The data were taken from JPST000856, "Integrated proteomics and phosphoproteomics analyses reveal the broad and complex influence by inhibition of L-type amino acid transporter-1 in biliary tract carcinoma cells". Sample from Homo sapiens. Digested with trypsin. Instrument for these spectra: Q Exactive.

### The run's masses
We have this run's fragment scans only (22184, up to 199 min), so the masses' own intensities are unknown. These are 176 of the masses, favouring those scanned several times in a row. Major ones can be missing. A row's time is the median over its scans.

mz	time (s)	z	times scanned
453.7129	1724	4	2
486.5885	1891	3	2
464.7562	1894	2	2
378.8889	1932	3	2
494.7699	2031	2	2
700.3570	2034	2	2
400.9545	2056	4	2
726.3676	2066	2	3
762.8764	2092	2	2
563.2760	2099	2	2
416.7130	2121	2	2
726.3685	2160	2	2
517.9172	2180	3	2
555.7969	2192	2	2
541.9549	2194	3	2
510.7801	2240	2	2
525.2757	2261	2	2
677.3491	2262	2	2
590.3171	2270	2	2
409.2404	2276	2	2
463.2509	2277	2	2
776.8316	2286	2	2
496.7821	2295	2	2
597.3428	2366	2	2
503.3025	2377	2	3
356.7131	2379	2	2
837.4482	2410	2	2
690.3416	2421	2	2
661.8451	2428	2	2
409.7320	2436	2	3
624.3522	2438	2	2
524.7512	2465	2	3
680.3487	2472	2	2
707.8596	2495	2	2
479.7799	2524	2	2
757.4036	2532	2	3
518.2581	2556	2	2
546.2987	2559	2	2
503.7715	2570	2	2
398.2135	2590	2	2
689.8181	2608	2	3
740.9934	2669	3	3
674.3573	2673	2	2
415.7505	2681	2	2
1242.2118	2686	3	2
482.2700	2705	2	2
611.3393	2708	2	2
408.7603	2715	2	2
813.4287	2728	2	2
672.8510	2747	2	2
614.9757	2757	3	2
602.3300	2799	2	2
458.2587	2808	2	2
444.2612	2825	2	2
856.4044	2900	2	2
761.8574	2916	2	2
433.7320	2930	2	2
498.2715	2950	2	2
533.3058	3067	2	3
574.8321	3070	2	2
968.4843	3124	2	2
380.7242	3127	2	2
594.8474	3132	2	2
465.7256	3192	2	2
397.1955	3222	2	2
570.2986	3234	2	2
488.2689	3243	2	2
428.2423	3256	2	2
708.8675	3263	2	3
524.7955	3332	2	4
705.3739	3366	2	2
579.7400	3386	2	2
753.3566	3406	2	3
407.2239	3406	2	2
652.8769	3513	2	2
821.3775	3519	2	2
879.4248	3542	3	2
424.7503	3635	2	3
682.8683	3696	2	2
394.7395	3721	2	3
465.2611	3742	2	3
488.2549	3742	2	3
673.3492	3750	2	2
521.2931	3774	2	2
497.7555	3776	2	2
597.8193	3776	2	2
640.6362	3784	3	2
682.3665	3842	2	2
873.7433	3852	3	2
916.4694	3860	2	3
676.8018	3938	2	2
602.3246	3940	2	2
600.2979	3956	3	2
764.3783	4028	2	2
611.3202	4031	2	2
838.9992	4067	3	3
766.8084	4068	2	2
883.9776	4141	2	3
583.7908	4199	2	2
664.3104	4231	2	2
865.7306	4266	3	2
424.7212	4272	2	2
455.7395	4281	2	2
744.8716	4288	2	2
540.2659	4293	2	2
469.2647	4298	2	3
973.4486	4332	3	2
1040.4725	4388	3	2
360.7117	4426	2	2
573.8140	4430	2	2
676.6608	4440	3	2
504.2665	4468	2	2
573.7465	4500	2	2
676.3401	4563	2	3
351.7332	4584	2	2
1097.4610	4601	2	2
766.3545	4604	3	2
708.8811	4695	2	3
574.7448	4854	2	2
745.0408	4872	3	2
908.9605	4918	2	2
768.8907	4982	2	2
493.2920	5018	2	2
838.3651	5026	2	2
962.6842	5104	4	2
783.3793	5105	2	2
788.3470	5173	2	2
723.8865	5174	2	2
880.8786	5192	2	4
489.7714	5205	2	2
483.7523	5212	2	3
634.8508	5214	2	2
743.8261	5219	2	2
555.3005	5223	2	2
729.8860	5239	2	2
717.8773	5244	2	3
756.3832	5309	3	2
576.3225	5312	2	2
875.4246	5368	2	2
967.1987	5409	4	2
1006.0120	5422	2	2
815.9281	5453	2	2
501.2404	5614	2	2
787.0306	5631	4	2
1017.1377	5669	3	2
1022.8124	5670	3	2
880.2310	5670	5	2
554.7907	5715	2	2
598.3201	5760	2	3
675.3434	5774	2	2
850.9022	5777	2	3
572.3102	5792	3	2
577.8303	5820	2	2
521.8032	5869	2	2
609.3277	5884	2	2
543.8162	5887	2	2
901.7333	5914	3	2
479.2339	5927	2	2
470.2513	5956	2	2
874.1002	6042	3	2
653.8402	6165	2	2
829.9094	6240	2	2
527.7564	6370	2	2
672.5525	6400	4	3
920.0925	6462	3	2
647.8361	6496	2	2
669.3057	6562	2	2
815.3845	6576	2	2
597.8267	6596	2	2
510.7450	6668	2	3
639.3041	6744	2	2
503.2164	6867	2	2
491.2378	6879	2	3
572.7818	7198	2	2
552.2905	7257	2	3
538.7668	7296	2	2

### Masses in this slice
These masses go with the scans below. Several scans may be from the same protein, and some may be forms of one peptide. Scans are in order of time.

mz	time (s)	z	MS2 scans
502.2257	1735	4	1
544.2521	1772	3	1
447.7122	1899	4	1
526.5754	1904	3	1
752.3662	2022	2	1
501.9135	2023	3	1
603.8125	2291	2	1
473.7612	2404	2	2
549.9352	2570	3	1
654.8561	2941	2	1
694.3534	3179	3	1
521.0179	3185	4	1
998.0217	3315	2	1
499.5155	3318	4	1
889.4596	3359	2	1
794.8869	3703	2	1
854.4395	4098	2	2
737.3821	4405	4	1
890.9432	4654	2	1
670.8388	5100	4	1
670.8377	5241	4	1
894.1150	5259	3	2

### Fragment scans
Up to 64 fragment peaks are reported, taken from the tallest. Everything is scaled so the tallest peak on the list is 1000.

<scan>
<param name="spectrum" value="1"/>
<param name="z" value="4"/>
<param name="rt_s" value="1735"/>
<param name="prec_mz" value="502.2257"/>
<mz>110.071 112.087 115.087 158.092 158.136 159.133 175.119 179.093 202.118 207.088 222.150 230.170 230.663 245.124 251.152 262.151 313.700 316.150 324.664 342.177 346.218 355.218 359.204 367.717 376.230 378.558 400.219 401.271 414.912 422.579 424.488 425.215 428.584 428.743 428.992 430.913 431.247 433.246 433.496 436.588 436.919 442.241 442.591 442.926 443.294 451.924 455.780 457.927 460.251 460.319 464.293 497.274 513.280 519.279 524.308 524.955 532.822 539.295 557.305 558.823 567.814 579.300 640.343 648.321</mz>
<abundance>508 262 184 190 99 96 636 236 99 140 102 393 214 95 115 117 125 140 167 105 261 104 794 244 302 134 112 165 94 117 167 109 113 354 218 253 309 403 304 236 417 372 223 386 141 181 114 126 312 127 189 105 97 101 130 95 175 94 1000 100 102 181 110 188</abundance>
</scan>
Peak labels: 359.204 = y3, 175.119 = y1, 110.071 = imm(H), 230.170 = cleaved tag, 442.241 = y4-98, 112.087 = imm(R-17), 158.092 = y1-17, 464.293 = b4-98^2, 579.300 = y5-98, 532.822 = b5-98^2, 262.151 = y2, 251.152 = b2^2, 342.177 = y3-17, 513.280 = b4^2, 245.124 = y2-17
Match: [+229.1629]-RDK[+229.1629]S[+79.9663]HS[+79.9663]HT[+79.9663]PSR - 0.95
Protein: Serine/arginine repetitive matrix protein 2 (SRRM2, Q9UQ35)

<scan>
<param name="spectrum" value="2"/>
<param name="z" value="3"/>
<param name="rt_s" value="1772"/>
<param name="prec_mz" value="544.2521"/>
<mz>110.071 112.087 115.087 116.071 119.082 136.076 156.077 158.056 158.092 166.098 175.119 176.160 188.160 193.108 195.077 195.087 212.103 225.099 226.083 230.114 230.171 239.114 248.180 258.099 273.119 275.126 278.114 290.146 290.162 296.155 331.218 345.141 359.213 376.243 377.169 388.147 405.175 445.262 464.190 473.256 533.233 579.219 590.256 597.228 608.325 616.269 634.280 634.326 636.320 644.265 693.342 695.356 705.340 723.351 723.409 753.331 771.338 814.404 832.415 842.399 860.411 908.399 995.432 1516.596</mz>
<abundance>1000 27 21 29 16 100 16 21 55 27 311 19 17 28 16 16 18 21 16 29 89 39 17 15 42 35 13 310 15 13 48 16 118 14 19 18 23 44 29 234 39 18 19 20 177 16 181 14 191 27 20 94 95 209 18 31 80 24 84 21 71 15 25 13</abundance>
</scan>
Peak labels: 110.071 = imm(H), 175.119 = y1, 290.146 = y2, 473.256 = b2, 723.351 = b4, 636.320 = b3, 634.280 = y5, 608.325 = a3, 359.213 = b1, 136.076 = imm(Y), 705.340 = b4-18, 695.356 = a4, 230.171 = cleaved tag, 832.415 = a5, 771.338 = y6, 860.411 = b5, 158.092 = y1-17, 331.218 = a1, 445.262 = a2, 273.119 = y2-17, 533.233 = y4, 239.114 = int(HT), 275.126 = int(HH), 753.331 = y6-18, 230.114 = int(TQ), 112.087 = imm(R-17), 995.432 = y8, 405.175 = y3, 225.099 = int(SH), 842.399 = b5-18, 377.169 = y6-18^2, 388.147 = y3-17, 212.103 = int(TQ-18), 616.269 = y5-18, 345.141 = int(TQD), 908.399 = y7, 278.114 = int(NY)
Match: [+229.1629]-ENYSHHTQDDR - 0.99
Protein: TATA-binding protein-associated factor 2N (TAF15, Q92804)

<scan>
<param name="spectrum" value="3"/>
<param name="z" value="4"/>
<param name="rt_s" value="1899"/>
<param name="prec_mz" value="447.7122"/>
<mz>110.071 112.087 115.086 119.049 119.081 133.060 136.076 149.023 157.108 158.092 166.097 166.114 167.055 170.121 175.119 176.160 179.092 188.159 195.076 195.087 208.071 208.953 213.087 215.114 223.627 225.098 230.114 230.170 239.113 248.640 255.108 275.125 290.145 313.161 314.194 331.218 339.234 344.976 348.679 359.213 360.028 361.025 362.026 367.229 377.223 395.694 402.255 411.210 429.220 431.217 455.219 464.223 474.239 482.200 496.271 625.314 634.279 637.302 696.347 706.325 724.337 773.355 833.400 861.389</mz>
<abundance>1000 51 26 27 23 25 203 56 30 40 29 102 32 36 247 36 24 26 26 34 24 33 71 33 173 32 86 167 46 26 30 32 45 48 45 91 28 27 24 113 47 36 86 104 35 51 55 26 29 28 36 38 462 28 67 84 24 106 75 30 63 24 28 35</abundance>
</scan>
Peak labels: 110.071 = imm(H), 474.239 = b2, 175.119 = y1, 136.076 = imm(Y), 223.627 = y3^2, 230.170 = cleaved tag, 359.213 = b1, 637.302 = b3, 166.114 = y2^2, 331.218 = y2, 230.114 = int(TQ), 724.337 = b4, 112.087 = imm(R-17), 395.694 = y6^2, 239.113 = int(HT), 314.194 = y2-17, 158.092 = y1-17, 464.223 = y7^2, 455.219 = y7-18^2, 861.389 = b5, 215.114 = y3-17^2, 275.125 = int(HH), 225.098 = int(SH), 157.108 = y1-18, 706.325 = b4-18, 429.220 = y3-17, 482.200 = int(HTQD), 833.400 = a5, 773.355 = y6-17
Match: [+229.1629]-EN[+0.9840]YSHHTQDDRR - 0.99
Protein: TATA-binding protein-associated factor 2N (TAF15, Q92804)

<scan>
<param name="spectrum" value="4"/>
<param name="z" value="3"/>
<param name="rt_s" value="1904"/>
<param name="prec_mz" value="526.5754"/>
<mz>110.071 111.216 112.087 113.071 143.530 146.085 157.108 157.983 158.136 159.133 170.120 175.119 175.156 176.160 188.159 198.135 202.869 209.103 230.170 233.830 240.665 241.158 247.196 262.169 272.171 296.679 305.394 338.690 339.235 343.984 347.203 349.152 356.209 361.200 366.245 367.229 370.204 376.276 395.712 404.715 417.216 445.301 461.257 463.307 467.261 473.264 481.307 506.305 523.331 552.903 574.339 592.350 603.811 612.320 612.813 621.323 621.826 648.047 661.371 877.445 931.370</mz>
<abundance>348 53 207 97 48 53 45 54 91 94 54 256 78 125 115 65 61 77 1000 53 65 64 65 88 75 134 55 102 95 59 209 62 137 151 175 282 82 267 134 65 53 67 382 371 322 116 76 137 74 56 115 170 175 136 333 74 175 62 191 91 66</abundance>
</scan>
Peak labels: 230.170 = cleaved tag, 110.071 = imm(H), 367.229 = b1, 376.276 = y1, 112.087 = imm(R-17), 661.371 = y4-98, 592.350 = b3-98, 361.200 = b4-98^2, 506.305 = b2-17, 395.712 = y5-98^2, 296.679 = b3-98^2, 574.339 = y3-98, 339.235 = a1, 262.169 = b2^2, 523.331 = b2, 445.301 = y2-98, 404.715 = b5-98^2
Match: [+229.1629]-HRS[+79.9663]ESES[+79.9663]K[+229.1629] - 0.75; else [+229.1629]-HRS[+79.9663]ES[+79.9663]ESK[+229.1629] - 0.20
The site of the modification is ambiguous.
Protein: Serine/arginine repetitive matrix protein 2 (SRRM2, Q9UQ35)

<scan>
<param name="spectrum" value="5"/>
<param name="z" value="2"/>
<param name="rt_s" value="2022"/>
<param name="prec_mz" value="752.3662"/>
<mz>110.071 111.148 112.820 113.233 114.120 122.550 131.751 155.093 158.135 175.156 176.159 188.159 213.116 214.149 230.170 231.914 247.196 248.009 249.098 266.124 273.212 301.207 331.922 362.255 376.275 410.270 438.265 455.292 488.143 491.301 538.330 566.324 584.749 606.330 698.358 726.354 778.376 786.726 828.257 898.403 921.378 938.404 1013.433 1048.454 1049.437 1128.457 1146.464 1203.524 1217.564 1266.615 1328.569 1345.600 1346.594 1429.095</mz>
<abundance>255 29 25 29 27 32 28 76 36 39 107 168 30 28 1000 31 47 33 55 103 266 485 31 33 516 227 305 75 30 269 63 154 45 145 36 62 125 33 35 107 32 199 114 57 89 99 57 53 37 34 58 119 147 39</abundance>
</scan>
Peak labels: 230.170 = cleaved tag, 376.275 = y1, 301.207 = b1, 438.265 = b2, 491.301 = y2, 273.212 = a1, 110.071 = imm(H), 410.270 = a2, 938.404 = y6, 566.324 = b3, 606.330 = y3, 778.376 = y5, 1013.433 = b7, 898.403 = b6, 266.124 = int(HQ), 1128.457 = b8, 1049.437 = y7-17, 538.330 = a3, 726.354 = b4, 1048.454 = y7-18, 1203.524 = y8, 698.358 = a4, 921.378 = y6-17
Match: [+229.1629]-AHQC[+57.0215]GDDDK[+229.1629] - 0.99
Protein: Telomerase RNA component interacting RNase (TRIR, Q9BQ61)

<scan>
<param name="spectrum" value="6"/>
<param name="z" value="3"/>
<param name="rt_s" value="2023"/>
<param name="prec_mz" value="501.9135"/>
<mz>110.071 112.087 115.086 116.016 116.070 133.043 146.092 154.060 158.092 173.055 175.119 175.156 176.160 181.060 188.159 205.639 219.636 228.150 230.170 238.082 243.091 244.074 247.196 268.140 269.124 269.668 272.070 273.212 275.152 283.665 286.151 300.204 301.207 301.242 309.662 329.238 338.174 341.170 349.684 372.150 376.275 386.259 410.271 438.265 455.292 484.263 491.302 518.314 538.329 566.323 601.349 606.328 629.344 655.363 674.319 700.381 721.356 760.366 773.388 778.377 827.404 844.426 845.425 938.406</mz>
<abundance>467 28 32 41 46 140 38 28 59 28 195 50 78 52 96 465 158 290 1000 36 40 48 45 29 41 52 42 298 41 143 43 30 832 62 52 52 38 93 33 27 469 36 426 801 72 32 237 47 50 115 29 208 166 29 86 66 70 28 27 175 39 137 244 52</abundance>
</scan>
The same neutral mass as scan 5, in a different charge state and at about the same time. Recurring here: scan 5's b1, b2, b3, y1, y2, y3, y5 and y6.
Peak labels: 230.170 = cleaved tag, 301.207 = b1, 438.265 = b2, 376.275 = y1, 110.071 = imm(H), 410.271 = a2, 273.212 = a1, 491.302 = y2, 606.328 = y3, 778.377 = y5, 219.636 = b2^2, 283.665 = b3^2, 133.043 = imm(C(cam)), 566.323 = b3, 721.356 = y4, 938.406 = y6, 538.329 = a3, 275.152 = b3-17^2, 173.055 = int(GD), 760.366 = y5-18
Match: [+229.1629]-AHQC[+57.0215]GDDDK[+229.1629] - 0.99
Protein: Telomerase RNA component interacting RNase (TRIR, Q9BQ61)

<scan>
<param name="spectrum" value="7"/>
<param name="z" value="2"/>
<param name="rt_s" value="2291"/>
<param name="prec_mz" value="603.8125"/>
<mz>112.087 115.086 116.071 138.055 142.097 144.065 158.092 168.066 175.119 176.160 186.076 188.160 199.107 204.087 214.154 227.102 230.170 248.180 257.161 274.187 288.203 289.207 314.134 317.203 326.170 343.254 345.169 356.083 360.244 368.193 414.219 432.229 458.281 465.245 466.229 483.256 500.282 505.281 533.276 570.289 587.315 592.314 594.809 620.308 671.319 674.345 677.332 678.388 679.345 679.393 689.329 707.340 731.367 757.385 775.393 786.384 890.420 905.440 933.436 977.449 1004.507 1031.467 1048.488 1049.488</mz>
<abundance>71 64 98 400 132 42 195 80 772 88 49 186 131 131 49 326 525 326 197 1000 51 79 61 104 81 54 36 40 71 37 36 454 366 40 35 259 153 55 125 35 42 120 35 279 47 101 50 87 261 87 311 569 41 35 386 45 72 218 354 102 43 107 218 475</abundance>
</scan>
Peak labels: 274.187 = y2, 175.119 = y1, 707.340 = b5, 230.170 = cleaved tag, 432.229 = b2, 775.393 = y7, 933.436 = b7, 227.102 = int(PE), 689.329 = b5-18, 620.308 = b4, 679.345 = a5, 483.256 = y4-17, 905.440 = a7, 257.161 = y2-17, 158.092 = y1-17, 500.282 = y4, 199.107 = int(PE-28), 533.276 = b3, 592.314 = a4, 317.203 = b1, 674.345 = y6, 326.170 = int(PEV), 289.207 = a1, 890.420 = y8, 112.087 = imm(R-17), 314.134 = int(SPE), 505.281 = a3, 786.384 = b6-18, 587.315 = y5, 414.219 = b2-18, 570.289 = y5-17, 757.385 = y7-18, 594.809 = precursor-18^2
Match: [+229.1629]-SDTSSPEVR - 0.99
Protein: Serine/arginine repetitive matrix protein 2 (SRRM2, Q9UQ35)

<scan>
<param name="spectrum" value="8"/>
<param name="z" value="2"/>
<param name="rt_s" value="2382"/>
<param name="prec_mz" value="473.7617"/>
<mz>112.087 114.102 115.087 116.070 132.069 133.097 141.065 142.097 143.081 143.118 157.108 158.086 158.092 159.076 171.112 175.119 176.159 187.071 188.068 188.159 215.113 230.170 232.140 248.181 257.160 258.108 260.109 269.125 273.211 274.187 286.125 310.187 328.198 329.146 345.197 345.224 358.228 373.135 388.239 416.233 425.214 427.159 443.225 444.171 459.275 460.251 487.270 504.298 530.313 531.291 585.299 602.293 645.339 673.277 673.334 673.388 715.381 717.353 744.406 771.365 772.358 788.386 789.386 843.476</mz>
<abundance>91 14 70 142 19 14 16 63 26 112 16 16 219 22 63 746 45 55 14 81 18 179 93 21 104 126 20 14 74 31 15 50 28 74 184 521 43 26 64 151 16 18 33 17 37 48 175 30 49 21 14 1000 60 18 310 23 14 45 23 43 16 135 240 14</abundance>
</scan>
Peak labels: 602.293 = b4, 175.119 = y1, 345.224 = y3, 673.334 = b5, 158.092 = y1-17, 345.197 = b1, 230.170 = cleaved tag, 487.270 = b3, 416.233 = b2, 258.108 = int(AAD), 143.118 = int(AV-28), 257.160 = y2-17, 112.087 = imm(R-17), 329.146 = int(AADA), 115.087 = int(AA-28), 388.239 = a2, 171.112 = int(AV), 645.339 = a5, 187.071 = int(AD), 460.251 = y4, 459.275 = a3, 443.225 = y4-17, 274.187 = y2, 328.198 = y3-17, 143.081 = int(AA), 159.076 = int(AD-28), 531.291 = y5, 157.108 = y1-18, 585.299 = y6-17
Match: [+229.1629]-DAADAVR - 0.99
Protein: Serine/arginine-rich splicing factor 3 (SRSF3, P84103)

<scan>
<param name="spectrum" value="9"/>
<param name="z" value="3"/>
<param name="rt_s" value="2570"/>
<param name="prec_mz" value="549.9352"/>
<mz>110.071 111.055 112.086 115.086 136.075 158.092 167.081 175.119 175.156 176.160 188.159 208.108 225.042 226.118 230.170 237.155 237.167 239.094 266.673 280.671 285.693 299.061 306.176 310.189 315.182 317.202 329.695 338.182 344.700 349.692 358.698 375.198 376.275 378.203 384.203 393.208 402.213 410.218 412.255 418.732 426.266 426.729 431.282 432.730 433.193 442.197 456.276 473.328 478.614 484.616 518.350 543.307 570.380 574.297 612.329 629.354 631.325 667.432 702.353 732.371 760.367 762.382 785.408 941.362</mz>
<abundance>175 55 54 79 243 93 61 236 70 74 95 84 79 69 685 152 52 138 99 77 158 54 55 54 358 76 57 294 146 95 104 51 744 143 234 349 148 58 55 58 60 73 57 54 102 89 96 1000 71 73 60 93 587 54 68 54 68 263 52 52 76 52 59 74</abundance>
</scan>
Peak labels: 473.328 = y2, 376.275 = y1, 230.170 = cleaved tag, 570.380 = y3, 315.182 = b4-98^2, 667.432 = y4, 285.693 = y3^2, 237.155 = b2^2, 358.698 = b5-98^2, 456.276 = b2-17, 543.307 = b3-17, 442.197 = b6-98^2, 280.671 = b3^2, 317.202 = b1, 112.086 = imm(R-17), 629.354 = b4-98, 237.167 = y2^2
Match: [+229.1629]-SRSS[+79.9663]SS[+79.9663]PPPK[+229.1629] - 0.90
Protein: Serine/arginine repetitive matrix protein 2 (SRRM2, Q9UQ35)

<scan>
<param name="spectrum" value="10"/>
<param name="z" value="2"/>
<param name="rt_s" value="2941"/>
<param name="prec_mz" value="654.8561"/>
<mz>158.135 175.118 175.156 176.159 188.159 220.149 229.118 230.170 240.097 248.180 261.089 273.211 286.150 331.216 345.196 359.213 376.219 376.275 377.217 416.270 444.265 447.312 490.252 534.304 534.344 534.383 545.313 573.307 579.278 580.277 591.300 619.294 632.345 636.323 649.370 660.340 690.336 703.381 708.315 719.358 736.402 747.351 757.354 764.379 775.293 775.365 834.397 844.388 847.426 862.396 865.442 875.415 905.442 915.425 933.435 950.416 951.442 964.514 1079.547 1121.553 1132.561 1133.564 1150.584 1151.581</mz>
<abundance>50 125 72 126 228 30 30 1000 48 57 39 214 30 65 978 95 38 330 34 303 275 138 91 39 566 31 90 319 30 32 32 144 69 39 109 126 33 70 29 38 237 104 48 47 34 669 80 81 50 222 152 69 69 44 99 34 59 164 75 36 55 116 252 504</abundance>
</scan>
Peak labels: 230.170 = cleaved tag, 345.196 = b1, 775.365 = b5, 534.344 = y3, 376.275 = y1, 573.307 = b3, 416.270 = a2, 444.265 = b2, 736.402 = y5, 862.396 = b6, 964.514 = y7, 865.442 = y6, 447.312 = y2, 660.340 = b4, 649.370 = y4, 933.435 = b7, 545.313 = a3, 844.388 = b6-18, 834.397 = a6, 905.442 = a7, 632.345 = y4-17, 847.426 = y6-18, 757.354 = b5-18, 915.425 = b7-18, 229.118 = int(VE)
Match: [+229.1629]-DVESDSAK[+229.1629] - 0.99
Protein: Protein disulfide-isomerase (P4HB, P07237)
Probably mixed in: [+229.1629]-EMEQQMQR/2 at m/z 654.82, with 175.118 = y1, 490.252 = b2, 619.294 = b3, 690.336 = y5, 747.351 = b4, 875.415 = b5, 950.416 = y7

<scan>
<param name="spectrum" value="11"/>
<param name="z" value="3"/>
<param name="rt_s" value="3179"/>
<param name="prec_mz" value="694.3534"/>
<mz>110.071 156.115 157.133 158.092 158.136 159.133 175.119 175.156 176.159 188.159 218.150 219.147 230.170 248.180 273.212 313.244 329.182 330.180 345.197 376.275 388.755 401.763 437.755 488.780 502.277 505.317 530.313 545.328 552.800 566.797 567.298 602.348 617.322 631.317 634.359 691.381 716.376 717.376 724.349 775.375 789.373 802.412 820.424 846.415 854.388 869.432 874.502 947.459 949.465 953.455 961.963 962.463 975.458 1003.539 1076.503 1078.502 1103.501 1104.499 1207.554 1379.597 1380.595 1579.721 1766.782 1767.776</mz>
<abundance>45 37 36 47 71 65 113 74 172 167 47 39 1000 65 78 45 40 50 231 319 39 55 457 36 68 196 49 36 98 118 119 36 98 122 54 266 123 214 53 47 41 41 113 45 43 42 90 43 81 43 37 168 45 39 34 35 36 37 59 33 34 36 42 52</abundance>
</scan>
Peak labels: 230.170 = cleaved tag, 437.755 = b4^2, 376.275 = y1, 691.381 = y4, 345.197 = b1, 505.317 = y2, 631.317 = b7^2, 567.298 = b6^2 M+1, 566.797 = b6^2, 820.424 = y5, 874.502 = b4, 949.465 = y6, 502.277 = b5^2, 1207.554 = y8, 634.359 = y3, 724.349 = b9^2, 530.313 = int(K[+229.1629]GD), 802.412 = y5-18, 1003.539 = b5, 1078.502 = y7, 1380.595 = y10 M+1, 1379.597 = y10
Match: [+229.1629]-DK[+229.1629]GDEEEEGEEK[+229.1629] - 0.99
Protein: Calnexin (CANX, P27824)

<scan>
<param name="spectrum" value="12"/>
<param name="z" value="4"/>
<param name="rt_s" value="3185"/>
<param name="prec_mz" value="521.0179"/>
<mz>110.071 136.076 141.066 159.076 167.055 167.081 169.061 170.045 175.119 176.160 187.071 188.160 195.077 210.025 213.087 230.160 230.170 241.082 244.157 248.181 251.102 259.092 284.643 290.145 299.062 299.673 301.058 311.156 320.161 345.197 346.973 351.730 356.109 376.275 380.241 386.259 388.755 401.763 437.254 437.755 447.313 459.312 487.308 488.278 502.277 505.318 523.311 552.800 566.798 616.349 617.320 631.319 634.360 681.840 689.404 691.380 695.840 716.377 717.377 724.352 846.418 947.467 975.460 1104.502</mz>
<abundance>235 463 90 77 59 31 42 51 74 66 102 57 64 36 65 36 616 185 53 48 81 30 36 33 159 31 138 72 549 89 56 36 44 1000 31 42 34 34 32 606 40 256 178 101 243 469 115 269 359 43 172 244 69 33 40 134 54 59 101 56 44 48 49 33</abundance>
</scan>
The same neutral mass as scan 11, in a different charge state and at about the same time. Recurring here: that scan's b5^2, b6^2, b7^2, b9^2, y1, y2, y3 and y4.
Peak labels: 376.275 = y1, 230.170 = cleaved tag, 437.755 = b4^2, 505.318 = y2, 566.798 = b6^2, 631.319 = b7^2, 502.277 = b5^2, 241.082 = int(EE-18), 487.308 = y2-18, 691.380 = y4, 187.071 = int(EG), 345.197 = b1, 159.076 = int(EG-28), 634.360 = y3, 724.352 = b9^2, 695.840 = b8^2, 244.157 = y2-18^2, 616.349 = y3-18, 169.061 = int(EG-18), 351.730 = b2^2, 380.241 = b3^2, 259.092 = int(EE)
Match: [+229.1629]-DK[+229.1629]GDEEEEGEEK[+229.1629] - 0.99
Protein: Calnexin (CANX, P27824)

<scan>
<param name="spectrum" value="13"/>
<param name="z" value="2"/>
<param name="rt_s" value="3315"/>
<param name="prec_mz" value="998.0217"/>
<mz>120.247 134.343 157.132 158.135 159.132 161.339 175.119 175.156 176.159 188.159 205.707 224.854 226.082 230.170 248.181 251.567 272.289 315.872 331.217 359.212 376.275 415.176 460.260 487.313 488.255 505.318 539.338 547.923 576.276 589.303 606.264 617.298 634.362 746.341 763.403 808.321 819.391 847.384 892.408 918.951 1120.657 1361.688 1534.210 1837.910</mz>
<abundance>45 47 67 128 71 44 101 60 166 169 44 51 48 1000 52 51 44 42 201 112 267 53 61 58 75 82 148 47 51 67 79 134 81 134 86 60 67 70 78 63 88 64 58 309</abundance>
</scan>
Peak labels: 230.170 = cleaved tag, 376.275 = y1, 331.217 = a1, 746.341 = b4, 617.298 = b3, 359.212 = b1, 1120.657 = y5, 763.403 = y4, 505.318 = y2, 634.362 = y3, 488.255 = b2, 589.303 = a3, 1361.688 = b7, 460.260 = a2, 487.313 = y2-18
Match: [+229.1629]-EEEEEK[+229.1629]EEEK[+229.1629] - 0.99
Protein: Calnexin (CANX, P27824)

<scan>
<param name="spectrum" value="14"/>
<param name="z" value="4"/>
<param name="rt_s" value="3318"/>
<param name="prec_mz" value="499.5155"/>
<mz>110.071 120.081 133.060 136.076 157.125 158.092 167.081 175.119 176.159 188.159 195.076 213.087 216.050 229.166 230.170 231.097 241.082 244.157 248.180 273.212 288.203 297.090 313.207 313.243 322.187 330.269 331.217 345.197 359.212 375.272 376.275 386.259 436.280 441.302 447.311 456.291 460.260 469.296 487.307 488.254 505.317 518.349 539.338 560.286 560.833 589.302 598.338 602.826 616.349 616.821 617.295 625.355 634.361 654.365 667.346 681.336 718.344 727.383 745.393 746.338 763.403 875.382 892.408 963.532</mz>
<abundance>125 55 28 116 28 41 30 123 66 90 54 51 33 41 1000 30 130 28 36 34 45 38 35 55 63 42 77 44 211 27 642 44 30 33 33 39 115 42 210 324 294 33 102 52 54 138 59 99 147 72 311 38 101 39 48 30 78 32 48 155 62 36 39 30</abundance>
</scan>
Same neutral mass as scan 13, in a different charge state and at about the same time. The peaks in common include scan 13's b1, b2, b3, b4, y1, y2, y3 and y4.
Peak labels: 230.170 = cleaved tag, 376.275 = y1, 488.254 = b2, 617.295 = b3, 505.317 = y2, 359.212 = b1, 487.307 = y2-18, 746.338 = b4, 616.349 = y3-18, 589.302 = a3, 634.361 = y3, 718.344 = a4, 331.217 = a1, 616.821 = b6^2, 763.403 = y4, 560.833 = y5^2, 745.393 = y4-18, 625.355 = y6^2, 875.382 = b5, 244.157 = y2-18^2
Match: [+229.1629]-EEEEEK[+229.1629]EEEK[+229.1629] - 0.99
Protein: Calnexin (CANX, P27824)

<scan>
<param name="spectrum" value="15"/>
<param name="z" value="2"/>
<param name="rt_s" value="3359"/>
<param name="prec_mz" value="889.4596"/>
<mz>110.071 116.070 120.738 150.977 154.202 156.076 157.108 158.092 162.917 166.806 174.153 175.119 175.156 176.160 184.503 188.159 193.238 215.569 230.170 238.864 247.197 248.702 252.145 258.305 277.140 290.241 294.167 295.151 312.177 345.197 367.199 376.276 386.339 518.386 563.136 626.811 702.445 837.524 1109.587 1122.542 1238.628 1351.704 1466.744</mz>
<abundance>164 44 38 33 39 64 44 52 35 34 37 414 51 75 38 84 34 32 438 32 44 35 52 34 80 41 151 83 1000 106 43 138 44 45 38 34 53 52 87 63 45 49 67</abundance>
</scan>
Peak labels: none
Match: not identified

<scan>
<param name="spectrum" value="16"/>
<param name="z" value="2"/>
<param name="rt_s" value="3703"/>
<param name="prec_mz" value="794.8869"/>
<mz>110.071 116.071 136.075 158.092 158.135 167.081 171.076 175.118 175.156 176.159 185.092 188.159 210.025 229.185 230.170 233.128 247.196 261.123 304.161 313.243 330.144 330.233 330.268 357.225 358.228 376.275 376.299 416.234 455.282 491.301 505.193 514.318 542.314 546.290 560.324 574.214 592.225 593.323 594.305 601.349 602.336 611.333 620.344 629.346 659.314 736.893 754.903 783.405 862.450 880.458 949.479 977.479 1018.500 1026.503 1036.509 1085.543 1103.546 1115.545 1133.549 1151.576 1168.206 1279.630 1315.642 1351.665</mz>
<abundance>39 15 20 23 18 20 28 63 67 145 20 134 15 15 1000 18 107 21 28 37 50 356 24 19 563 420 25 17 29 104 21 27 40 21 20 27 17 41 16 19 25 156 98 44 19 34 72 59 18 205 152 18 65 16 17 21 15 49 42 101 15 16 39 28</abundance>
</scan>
Peak labels: 230.170 = cleaved tag, 358.228 = b1, 376.275 = y1, 330.233 = a1, 880.458 = y5, 611.333 = b4-98, 949.479 = y6-98, 491.301 = y2, 620.344 = y3, 783.405 = y4, 542.314 = b3, 455.282 = b2, 514.318 = a3, 602.336 = y3-18, 261.123 = int(PY), 505.193 = int(PYED), 136.075 = imm(Y), 185.092 = int(PS), 167.081 = int(PS-18), 862.450 = y5-18, 233.128 = int(PY-28), 1036.509 = y7-98
Match: [+229.1629]-QPSS[+79.9663]PYEDK[+229.1629] - 0.99
Protein: Serine/arginine repetitive matrix protein 2 (SRRM2, Q9UQ35)

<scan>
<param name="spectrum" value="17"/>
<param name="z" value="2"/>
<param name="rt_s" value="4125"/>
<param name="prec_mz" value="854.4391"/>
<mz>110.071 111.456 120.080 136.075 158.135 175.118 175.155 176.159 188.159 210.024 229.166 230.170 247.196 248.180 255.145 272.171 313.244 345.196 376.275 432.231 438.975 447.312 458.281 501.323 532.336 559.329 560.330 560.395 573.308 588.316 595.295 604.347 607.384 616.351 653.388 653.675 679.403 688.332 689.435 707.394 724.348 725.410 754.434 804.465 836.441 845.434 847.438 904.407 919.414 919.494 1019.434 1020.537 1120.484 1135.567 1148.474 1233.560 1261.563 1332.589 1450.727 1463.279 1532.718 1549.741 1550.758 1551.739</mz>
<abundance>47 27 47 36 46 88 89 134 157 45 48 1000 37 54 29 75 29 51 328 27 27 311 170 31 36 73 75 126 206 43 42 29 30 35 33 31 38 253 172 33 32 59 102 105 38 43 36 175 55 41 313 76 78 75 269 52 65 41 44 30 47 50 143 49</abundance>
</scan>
Peak labels: 230.170 = cleaved tag, 376.275 = y1, 1019.434 = b6, 447.312 = y2, 1148.474 = b7, 688.332 = b3, 573.308 = b2, 904.407 = b5, 689.435 = y4, 458.281 = b1, 560.395 = y3, 804.465 = y5, 1120.484 = a7, 1020.537 = y7, 1135.567 = y8, 1261.563 = b8, 1233.560 = y9-17, 845.434 = precursor-18^2, 1332.589 = b9, 919.494 = y6
Match: [+229.1629]-K[+100.0160]DDTDDEIAK[+229.1629] - 0.90
Protein: Calnexin (CANX, P27824)

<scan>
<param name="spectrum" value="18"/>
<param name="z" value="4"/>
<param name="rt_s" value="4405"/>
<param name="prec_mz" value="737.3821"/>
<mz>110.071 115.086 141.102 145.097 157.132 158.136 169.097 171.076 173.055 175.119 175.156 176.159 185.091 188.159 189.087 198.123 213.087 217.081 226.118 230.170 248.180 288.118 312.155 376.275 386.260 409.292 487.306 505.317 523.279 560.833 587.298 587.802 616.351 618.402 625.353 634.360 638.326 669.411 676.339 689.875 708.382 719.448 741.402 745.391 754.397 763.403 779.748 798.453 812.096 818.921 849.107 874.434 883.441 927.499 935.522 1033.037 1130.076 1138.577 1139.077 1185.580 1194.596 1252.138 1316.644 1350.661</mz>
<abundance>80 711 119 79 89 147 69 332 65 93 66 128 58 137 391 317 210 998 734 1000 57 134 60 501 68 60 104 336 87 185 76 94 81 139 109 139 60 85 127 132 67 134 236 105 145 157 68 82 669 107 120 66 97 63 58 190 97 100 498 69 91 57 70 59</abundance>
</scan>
Against scan 14, this peptide measures about 951.47 Da heavier. Recurring here: that scan's y1, y2, y3, y4, y5^2 and y6^2.
Peak labels: 230.170 = cleaved tag, 217.081 = b2, 226.118 = int(PQ), 812.096 = y14^3, 376.275 = y1, 189.087 = a2, 505.317 = y2, 198.123 = int(PQ-28), 741.402 = y12^3, 213.087 = int(PD), 560.833 = y5^2, 763.403 = y4, 754.397 = y8^2, 634.360 = y3, 288.118 = b3, 689.875 = y7^2, 141.102 = int(AP-28), 625.353 = y6^2, 818.921 = y9^2, 745.391 = y4-18, 487.306 = y2-18, 883.441 = y10^2, 669.411 = int(PDVK[+229.1629]), 798.453 = int(PDVK[+229.1629]E), 616.351 = y3-18, 169.097 = int(AP), 779.748 = y13^3, 708.382 = y11^3, 874.434 = y10-18^2, 927.499 = int(PDVK[+229.1629]EE), 312.155 = int(PDV), 185.091 = int(PD-28)
Match: TDAPQPDVK[+229.1629]EEEEEK[+229.1629]EEEK[+229.1629] - 0.99
Protein: Calnexin (CANX, P27824)

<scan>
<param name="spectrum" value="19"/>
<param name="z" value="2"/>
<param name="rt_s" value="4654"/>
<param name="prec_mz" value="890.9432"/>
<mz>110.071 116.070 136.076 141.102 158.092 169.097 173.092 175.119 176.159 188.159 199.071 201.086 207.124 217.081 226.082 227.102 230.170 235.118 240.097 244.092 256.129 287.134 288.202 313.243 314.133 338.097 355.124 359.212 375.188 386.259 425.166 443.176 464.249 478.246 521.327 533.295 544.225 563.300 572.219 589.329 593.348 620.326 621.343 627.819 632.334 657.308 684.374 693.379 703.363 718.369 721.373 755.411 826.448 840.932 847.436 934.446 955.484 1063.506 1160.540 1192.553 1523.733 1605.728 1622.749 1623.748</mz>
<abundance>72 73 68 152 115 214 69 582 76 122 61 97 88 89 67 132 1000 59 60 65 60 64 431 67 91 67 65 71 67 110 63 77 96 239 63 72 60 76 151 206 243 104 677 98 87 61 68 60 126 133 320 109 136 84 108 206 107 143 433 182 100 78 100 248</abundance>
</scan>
Peak labels: 230.170 = cleaved tag, 621.343 = b2, 175.119 = y1, 1160.540 = y10, 593.348 = a2, 589.329 = y5, 934.446 = y8, 1192.553 = b7, 572.219 = int(PESEE), 1063.506 = b6, 718.369 = y6, 158.092 = y1-17, 847.436 = b4, 314.133 = int(PES), 443.176 = int(PESE), 136.076 = imm(Y), 287.134 = y2-17
Match: [+229.1629]-YK[+100.0160]PESEELTAER - 0.40
Protein: Protein disulfide-isomerase (P4HB, P07237), if the peptide is right

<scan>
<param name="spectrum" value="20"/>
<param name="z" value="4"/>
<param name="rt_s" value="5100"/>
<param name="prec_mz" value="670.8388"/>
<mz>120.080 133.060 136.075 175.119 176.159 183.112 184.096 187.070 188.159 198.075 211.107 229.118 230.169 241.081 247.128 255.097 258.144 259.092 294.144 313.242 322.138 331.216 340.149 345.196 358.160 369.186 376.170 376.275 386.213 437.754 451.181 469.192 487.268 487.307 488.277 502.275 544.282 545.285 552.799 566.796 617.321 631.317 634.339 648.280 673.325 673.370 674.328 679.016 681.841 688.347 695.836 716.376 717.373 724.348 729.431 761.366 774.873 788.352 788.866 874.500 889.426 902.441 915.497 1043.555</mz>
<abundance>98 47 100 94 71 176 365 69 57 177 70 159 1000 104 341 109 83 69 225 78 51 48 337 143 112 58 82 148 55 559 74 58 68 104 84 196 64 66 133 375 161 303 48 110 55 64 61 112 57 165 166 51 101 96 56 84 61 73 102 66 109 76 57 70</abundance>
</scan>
Against scan 12, this peptide measures about 599.28 Da heavier. Shared peaks include that scan's b1, b4^2, b5^2, b6^2, b7^2, b8^2, b9^2 and y1.
Peak labels: 230.169 = cleaved tag, 437.754 = b4^2, 566.796 = b6^2, 631.317 = b7^2, 502.275 = b5^2, 695.836 = b8^2, 617.321 = y7^2, 376.275 = y1, 345.196 = b1, 552.799 = y6^2, 487.307 = y2-18, 788.866 = b10^2, 724.348 = b9^2, 488.277 = y5^2, 874.500 = b4, 544.282 = y6-17^2, 774.873 = y10^2, 729.431 = y4-18
Match: [+229.1629]-DK[+229.1629]GDEEEEGEEK[+100.0160]LEEK[+229.1629] - 0.55
Protein: Calnexin (CANX, P27824), if the peptide is right

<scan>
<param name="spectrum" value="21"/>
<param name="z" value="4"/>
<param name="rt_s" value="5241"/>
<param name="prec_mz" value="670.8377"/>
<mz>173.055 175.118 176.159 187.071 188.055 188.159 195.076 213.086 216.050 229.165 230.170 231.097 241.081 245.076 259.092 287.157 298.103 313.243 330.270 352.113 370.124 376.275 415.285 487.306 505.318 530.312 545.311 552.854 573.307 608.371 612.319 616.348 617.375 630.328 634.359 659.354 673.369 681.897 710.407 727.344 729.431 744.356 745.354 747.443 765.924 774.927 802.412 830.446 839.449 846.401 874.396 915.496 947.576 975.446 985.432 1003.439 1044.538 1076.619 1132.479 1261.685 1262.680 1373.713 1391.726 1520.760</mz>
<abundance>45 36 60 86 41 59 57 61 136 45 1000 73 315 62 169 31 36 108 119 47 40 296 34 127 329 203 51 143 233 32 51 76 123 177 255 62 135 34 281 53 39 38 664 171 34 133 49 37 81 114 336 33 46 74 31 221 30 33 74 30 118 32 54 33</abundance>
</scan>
Against scan 12, this peptide measures about 599.28 Da heavier. The peaks in common include scan 12's y1, y2 and y3.
Peak labels: 230.170 = cleaved tag, 745.354 = b4, 874.396 = b5, 505.318 = y2, 241.081 = int(EE-18), 376.275 = y1, 710.407 = y8^2, 634.359 = y3, 573.307 = b2, 1003.439 = b6, 630.328 = b3, 747.443 = y4, 259.092 = int(EE), 552.854 = y5^2, 673.369 = int(GEEK[+229.1629]), 774.927 = y9^2, 487.306 = y2-18, 617.375 = y6^2, 846.401 = a5, 187.071 = int(EG), 839.449 = y10^2, 616.348 = y3-18, 1132.479 = b7, 975.446 = a6, 231.097 = int(EE-28), 245.076 = int(DE), 727.344 = b4-18, 612.319 = b3-18, 545.311 = a2, 173.055 = int(GD), 729.431 = y4-18, 830.446 = y10-18^2, 681.897 = y7^2, 765.924 = y9-18^2, 608.371 = y6-18^2, 985.432 = b6-18, 287.157 = b2^2
Match: [+229.1629]-DK[+100.0160]GDEEEEGEEK[+229.1629]LEEK[+229.1629] - 0.90
Protein: Calnexin (CANX, P27824)

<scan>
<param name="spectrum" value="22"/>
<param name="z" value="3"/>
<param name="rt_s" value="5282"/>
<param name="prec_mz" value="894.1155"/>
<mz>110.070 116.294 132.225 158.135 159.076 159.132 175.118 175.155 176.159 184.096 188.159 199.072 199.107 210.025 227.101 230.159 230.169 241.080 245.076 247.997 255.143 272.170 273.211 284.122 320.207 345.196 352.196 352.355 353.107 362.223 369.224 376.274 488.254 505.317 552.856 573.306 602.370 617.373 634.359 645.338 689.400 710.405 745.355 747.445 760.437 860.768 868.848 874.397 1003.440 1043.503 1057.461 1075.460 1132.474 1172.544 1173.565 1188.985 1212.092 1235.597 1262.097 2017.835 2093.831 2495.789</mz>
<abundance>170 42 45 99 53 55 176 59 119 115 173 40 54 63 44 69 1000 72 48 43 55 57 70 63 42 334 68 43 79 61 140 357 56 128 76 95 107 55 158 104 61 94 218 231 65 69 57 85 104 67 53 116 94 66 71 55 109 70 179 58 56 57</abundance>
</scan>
The same neutral mass as scan 21, at another charge. Recurring here: that scan's b7, y1, y2, y3, y4, y5^2, y6^2 and y8^2.
Peak labels: 230.169 = cleaved tag, 376.274 = y1, 345.196 = b1, 747.445 = y4, 745.355 = b4, 634.359 = y3, 505.317 = y2, 1003.440 = b6, 573.306 = b2, 1132.474 = b7, 710.405 = y8^2, 874.397 = b5, 552.856 = y5^2, 617.373 = y6^2
Match: [+229.1629]-DK[+100.0160]GDEEEEGEEK[+229.1629]LEEK[+229.1629] - 0.90
Protein: Calnexin (CANX, P27824)

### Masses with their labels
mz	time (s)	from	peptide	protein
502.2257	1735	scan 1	[+229.1629]-RDK[+229.1629]S[+79.9663]HS[+79.9663]HT[+79.9663]PSR	SRRM2
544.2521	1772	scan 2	[+229.1629]-ENYSHHTQDDR	TAF15
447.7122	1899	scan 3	[+229.1629]-EN[+0.9840]YSHHTQDDRR	TAF15
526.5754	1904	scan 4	[+229.1629]-HRS[+79.9663]ESES[+79.9663]K[+229.1629] (site uncertain)	SRRM2
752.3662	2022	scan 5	[+229.1629]-AHQC[+57.0215]GDDDK[+229.1629]	TRIR
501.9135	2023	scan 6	[+229.1629]-AHQC[+57.0215]GDDDK[+229.1629]	TRIR
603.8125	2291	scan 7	[+229.1629]-SDTSSPEVR	SRRM2
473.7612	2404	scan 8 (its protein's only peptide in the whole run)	[+229.1629]-DAADAVR	SRSF3 (rests on one peptide)
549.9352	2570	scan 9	[+229.1629]-SRSS[+79.9663]SS[+79.9663]PPPK[+229.1629]	SRRM2
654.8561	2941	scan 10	[+229.1629]-DVESDSAK[+229.1629]	P4HB
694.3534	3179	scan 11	[+229.1629]-DK[+229.1629]GDEEEEGEEK[+229.1629]	CANX
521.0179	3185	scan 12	[+229.1629]-DK[+229.1629]GDEEEEGEEK[+229.1629]	CANX
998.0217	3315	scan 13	[+229.1629]-EEEEEK[+229.1629]EEEK[+229.1629]	CANX
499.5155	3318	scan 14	[+229.1629]-EEEEEK[+229.1629]EEEK[+229.1629]	CANX
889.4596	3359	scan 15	unassigned	-
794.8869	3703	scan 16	[+229.1629]-QPSS[+79.9663]PYEDK[+229.1629]	SRRM2
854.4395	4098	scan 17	[+229.1629]-K[+100.0160]DDTDDEIAK[+229.1629]	CANX
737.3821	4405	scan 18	TDAPQPDVK[+229.1629]EEEEEK[+229.1629]EEEK[+229.1629]	CANX
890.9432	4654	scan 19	[+229.1629]-YK[+100.0160]PESEELTAER (only a guess)	P4HB, if the peptide is right
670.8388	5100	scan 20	[+229.1629]-DK[+229.1629]GDEEEEGEEK[+100.0160]LEEK[+229.1629] (uncertain)	CANX, if the peptide is right
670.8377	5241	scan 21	[+229.1629]-DK[+100.0160]GDEEEEGEEK[+229.1629]LEEK[+229.1629]	CANX
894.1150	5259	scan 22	[+229.1629]-DK[+100.0160]GDEEEEGEEK[+229.1629]LEEK[+229.1629]	CANX

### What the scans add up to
- Scans 1, 4, 7, 9 and 16: 5 peptides of Serine/arginine repetitive matrix protein 2 (SRRM2, Q9UQ35). These scans cover residues 218-225, 330-338, 469-479, 815-824 and 1069-1077 of its 2752 residues.
- Scans 2 and 3: 2 peptides of TATA-binding protein-associated factor 2N (TAF15, Q92804). These scans cover residues 154-165 of its 592 residues.
- Scans 11, 12, 13, 14, 17, 18, 21 and 22: 5 peptides of Calnexin (CANX, P27824). These scans cover residues 90-99 and 517-551 of its 592 residues. Scan 20 may belong here too.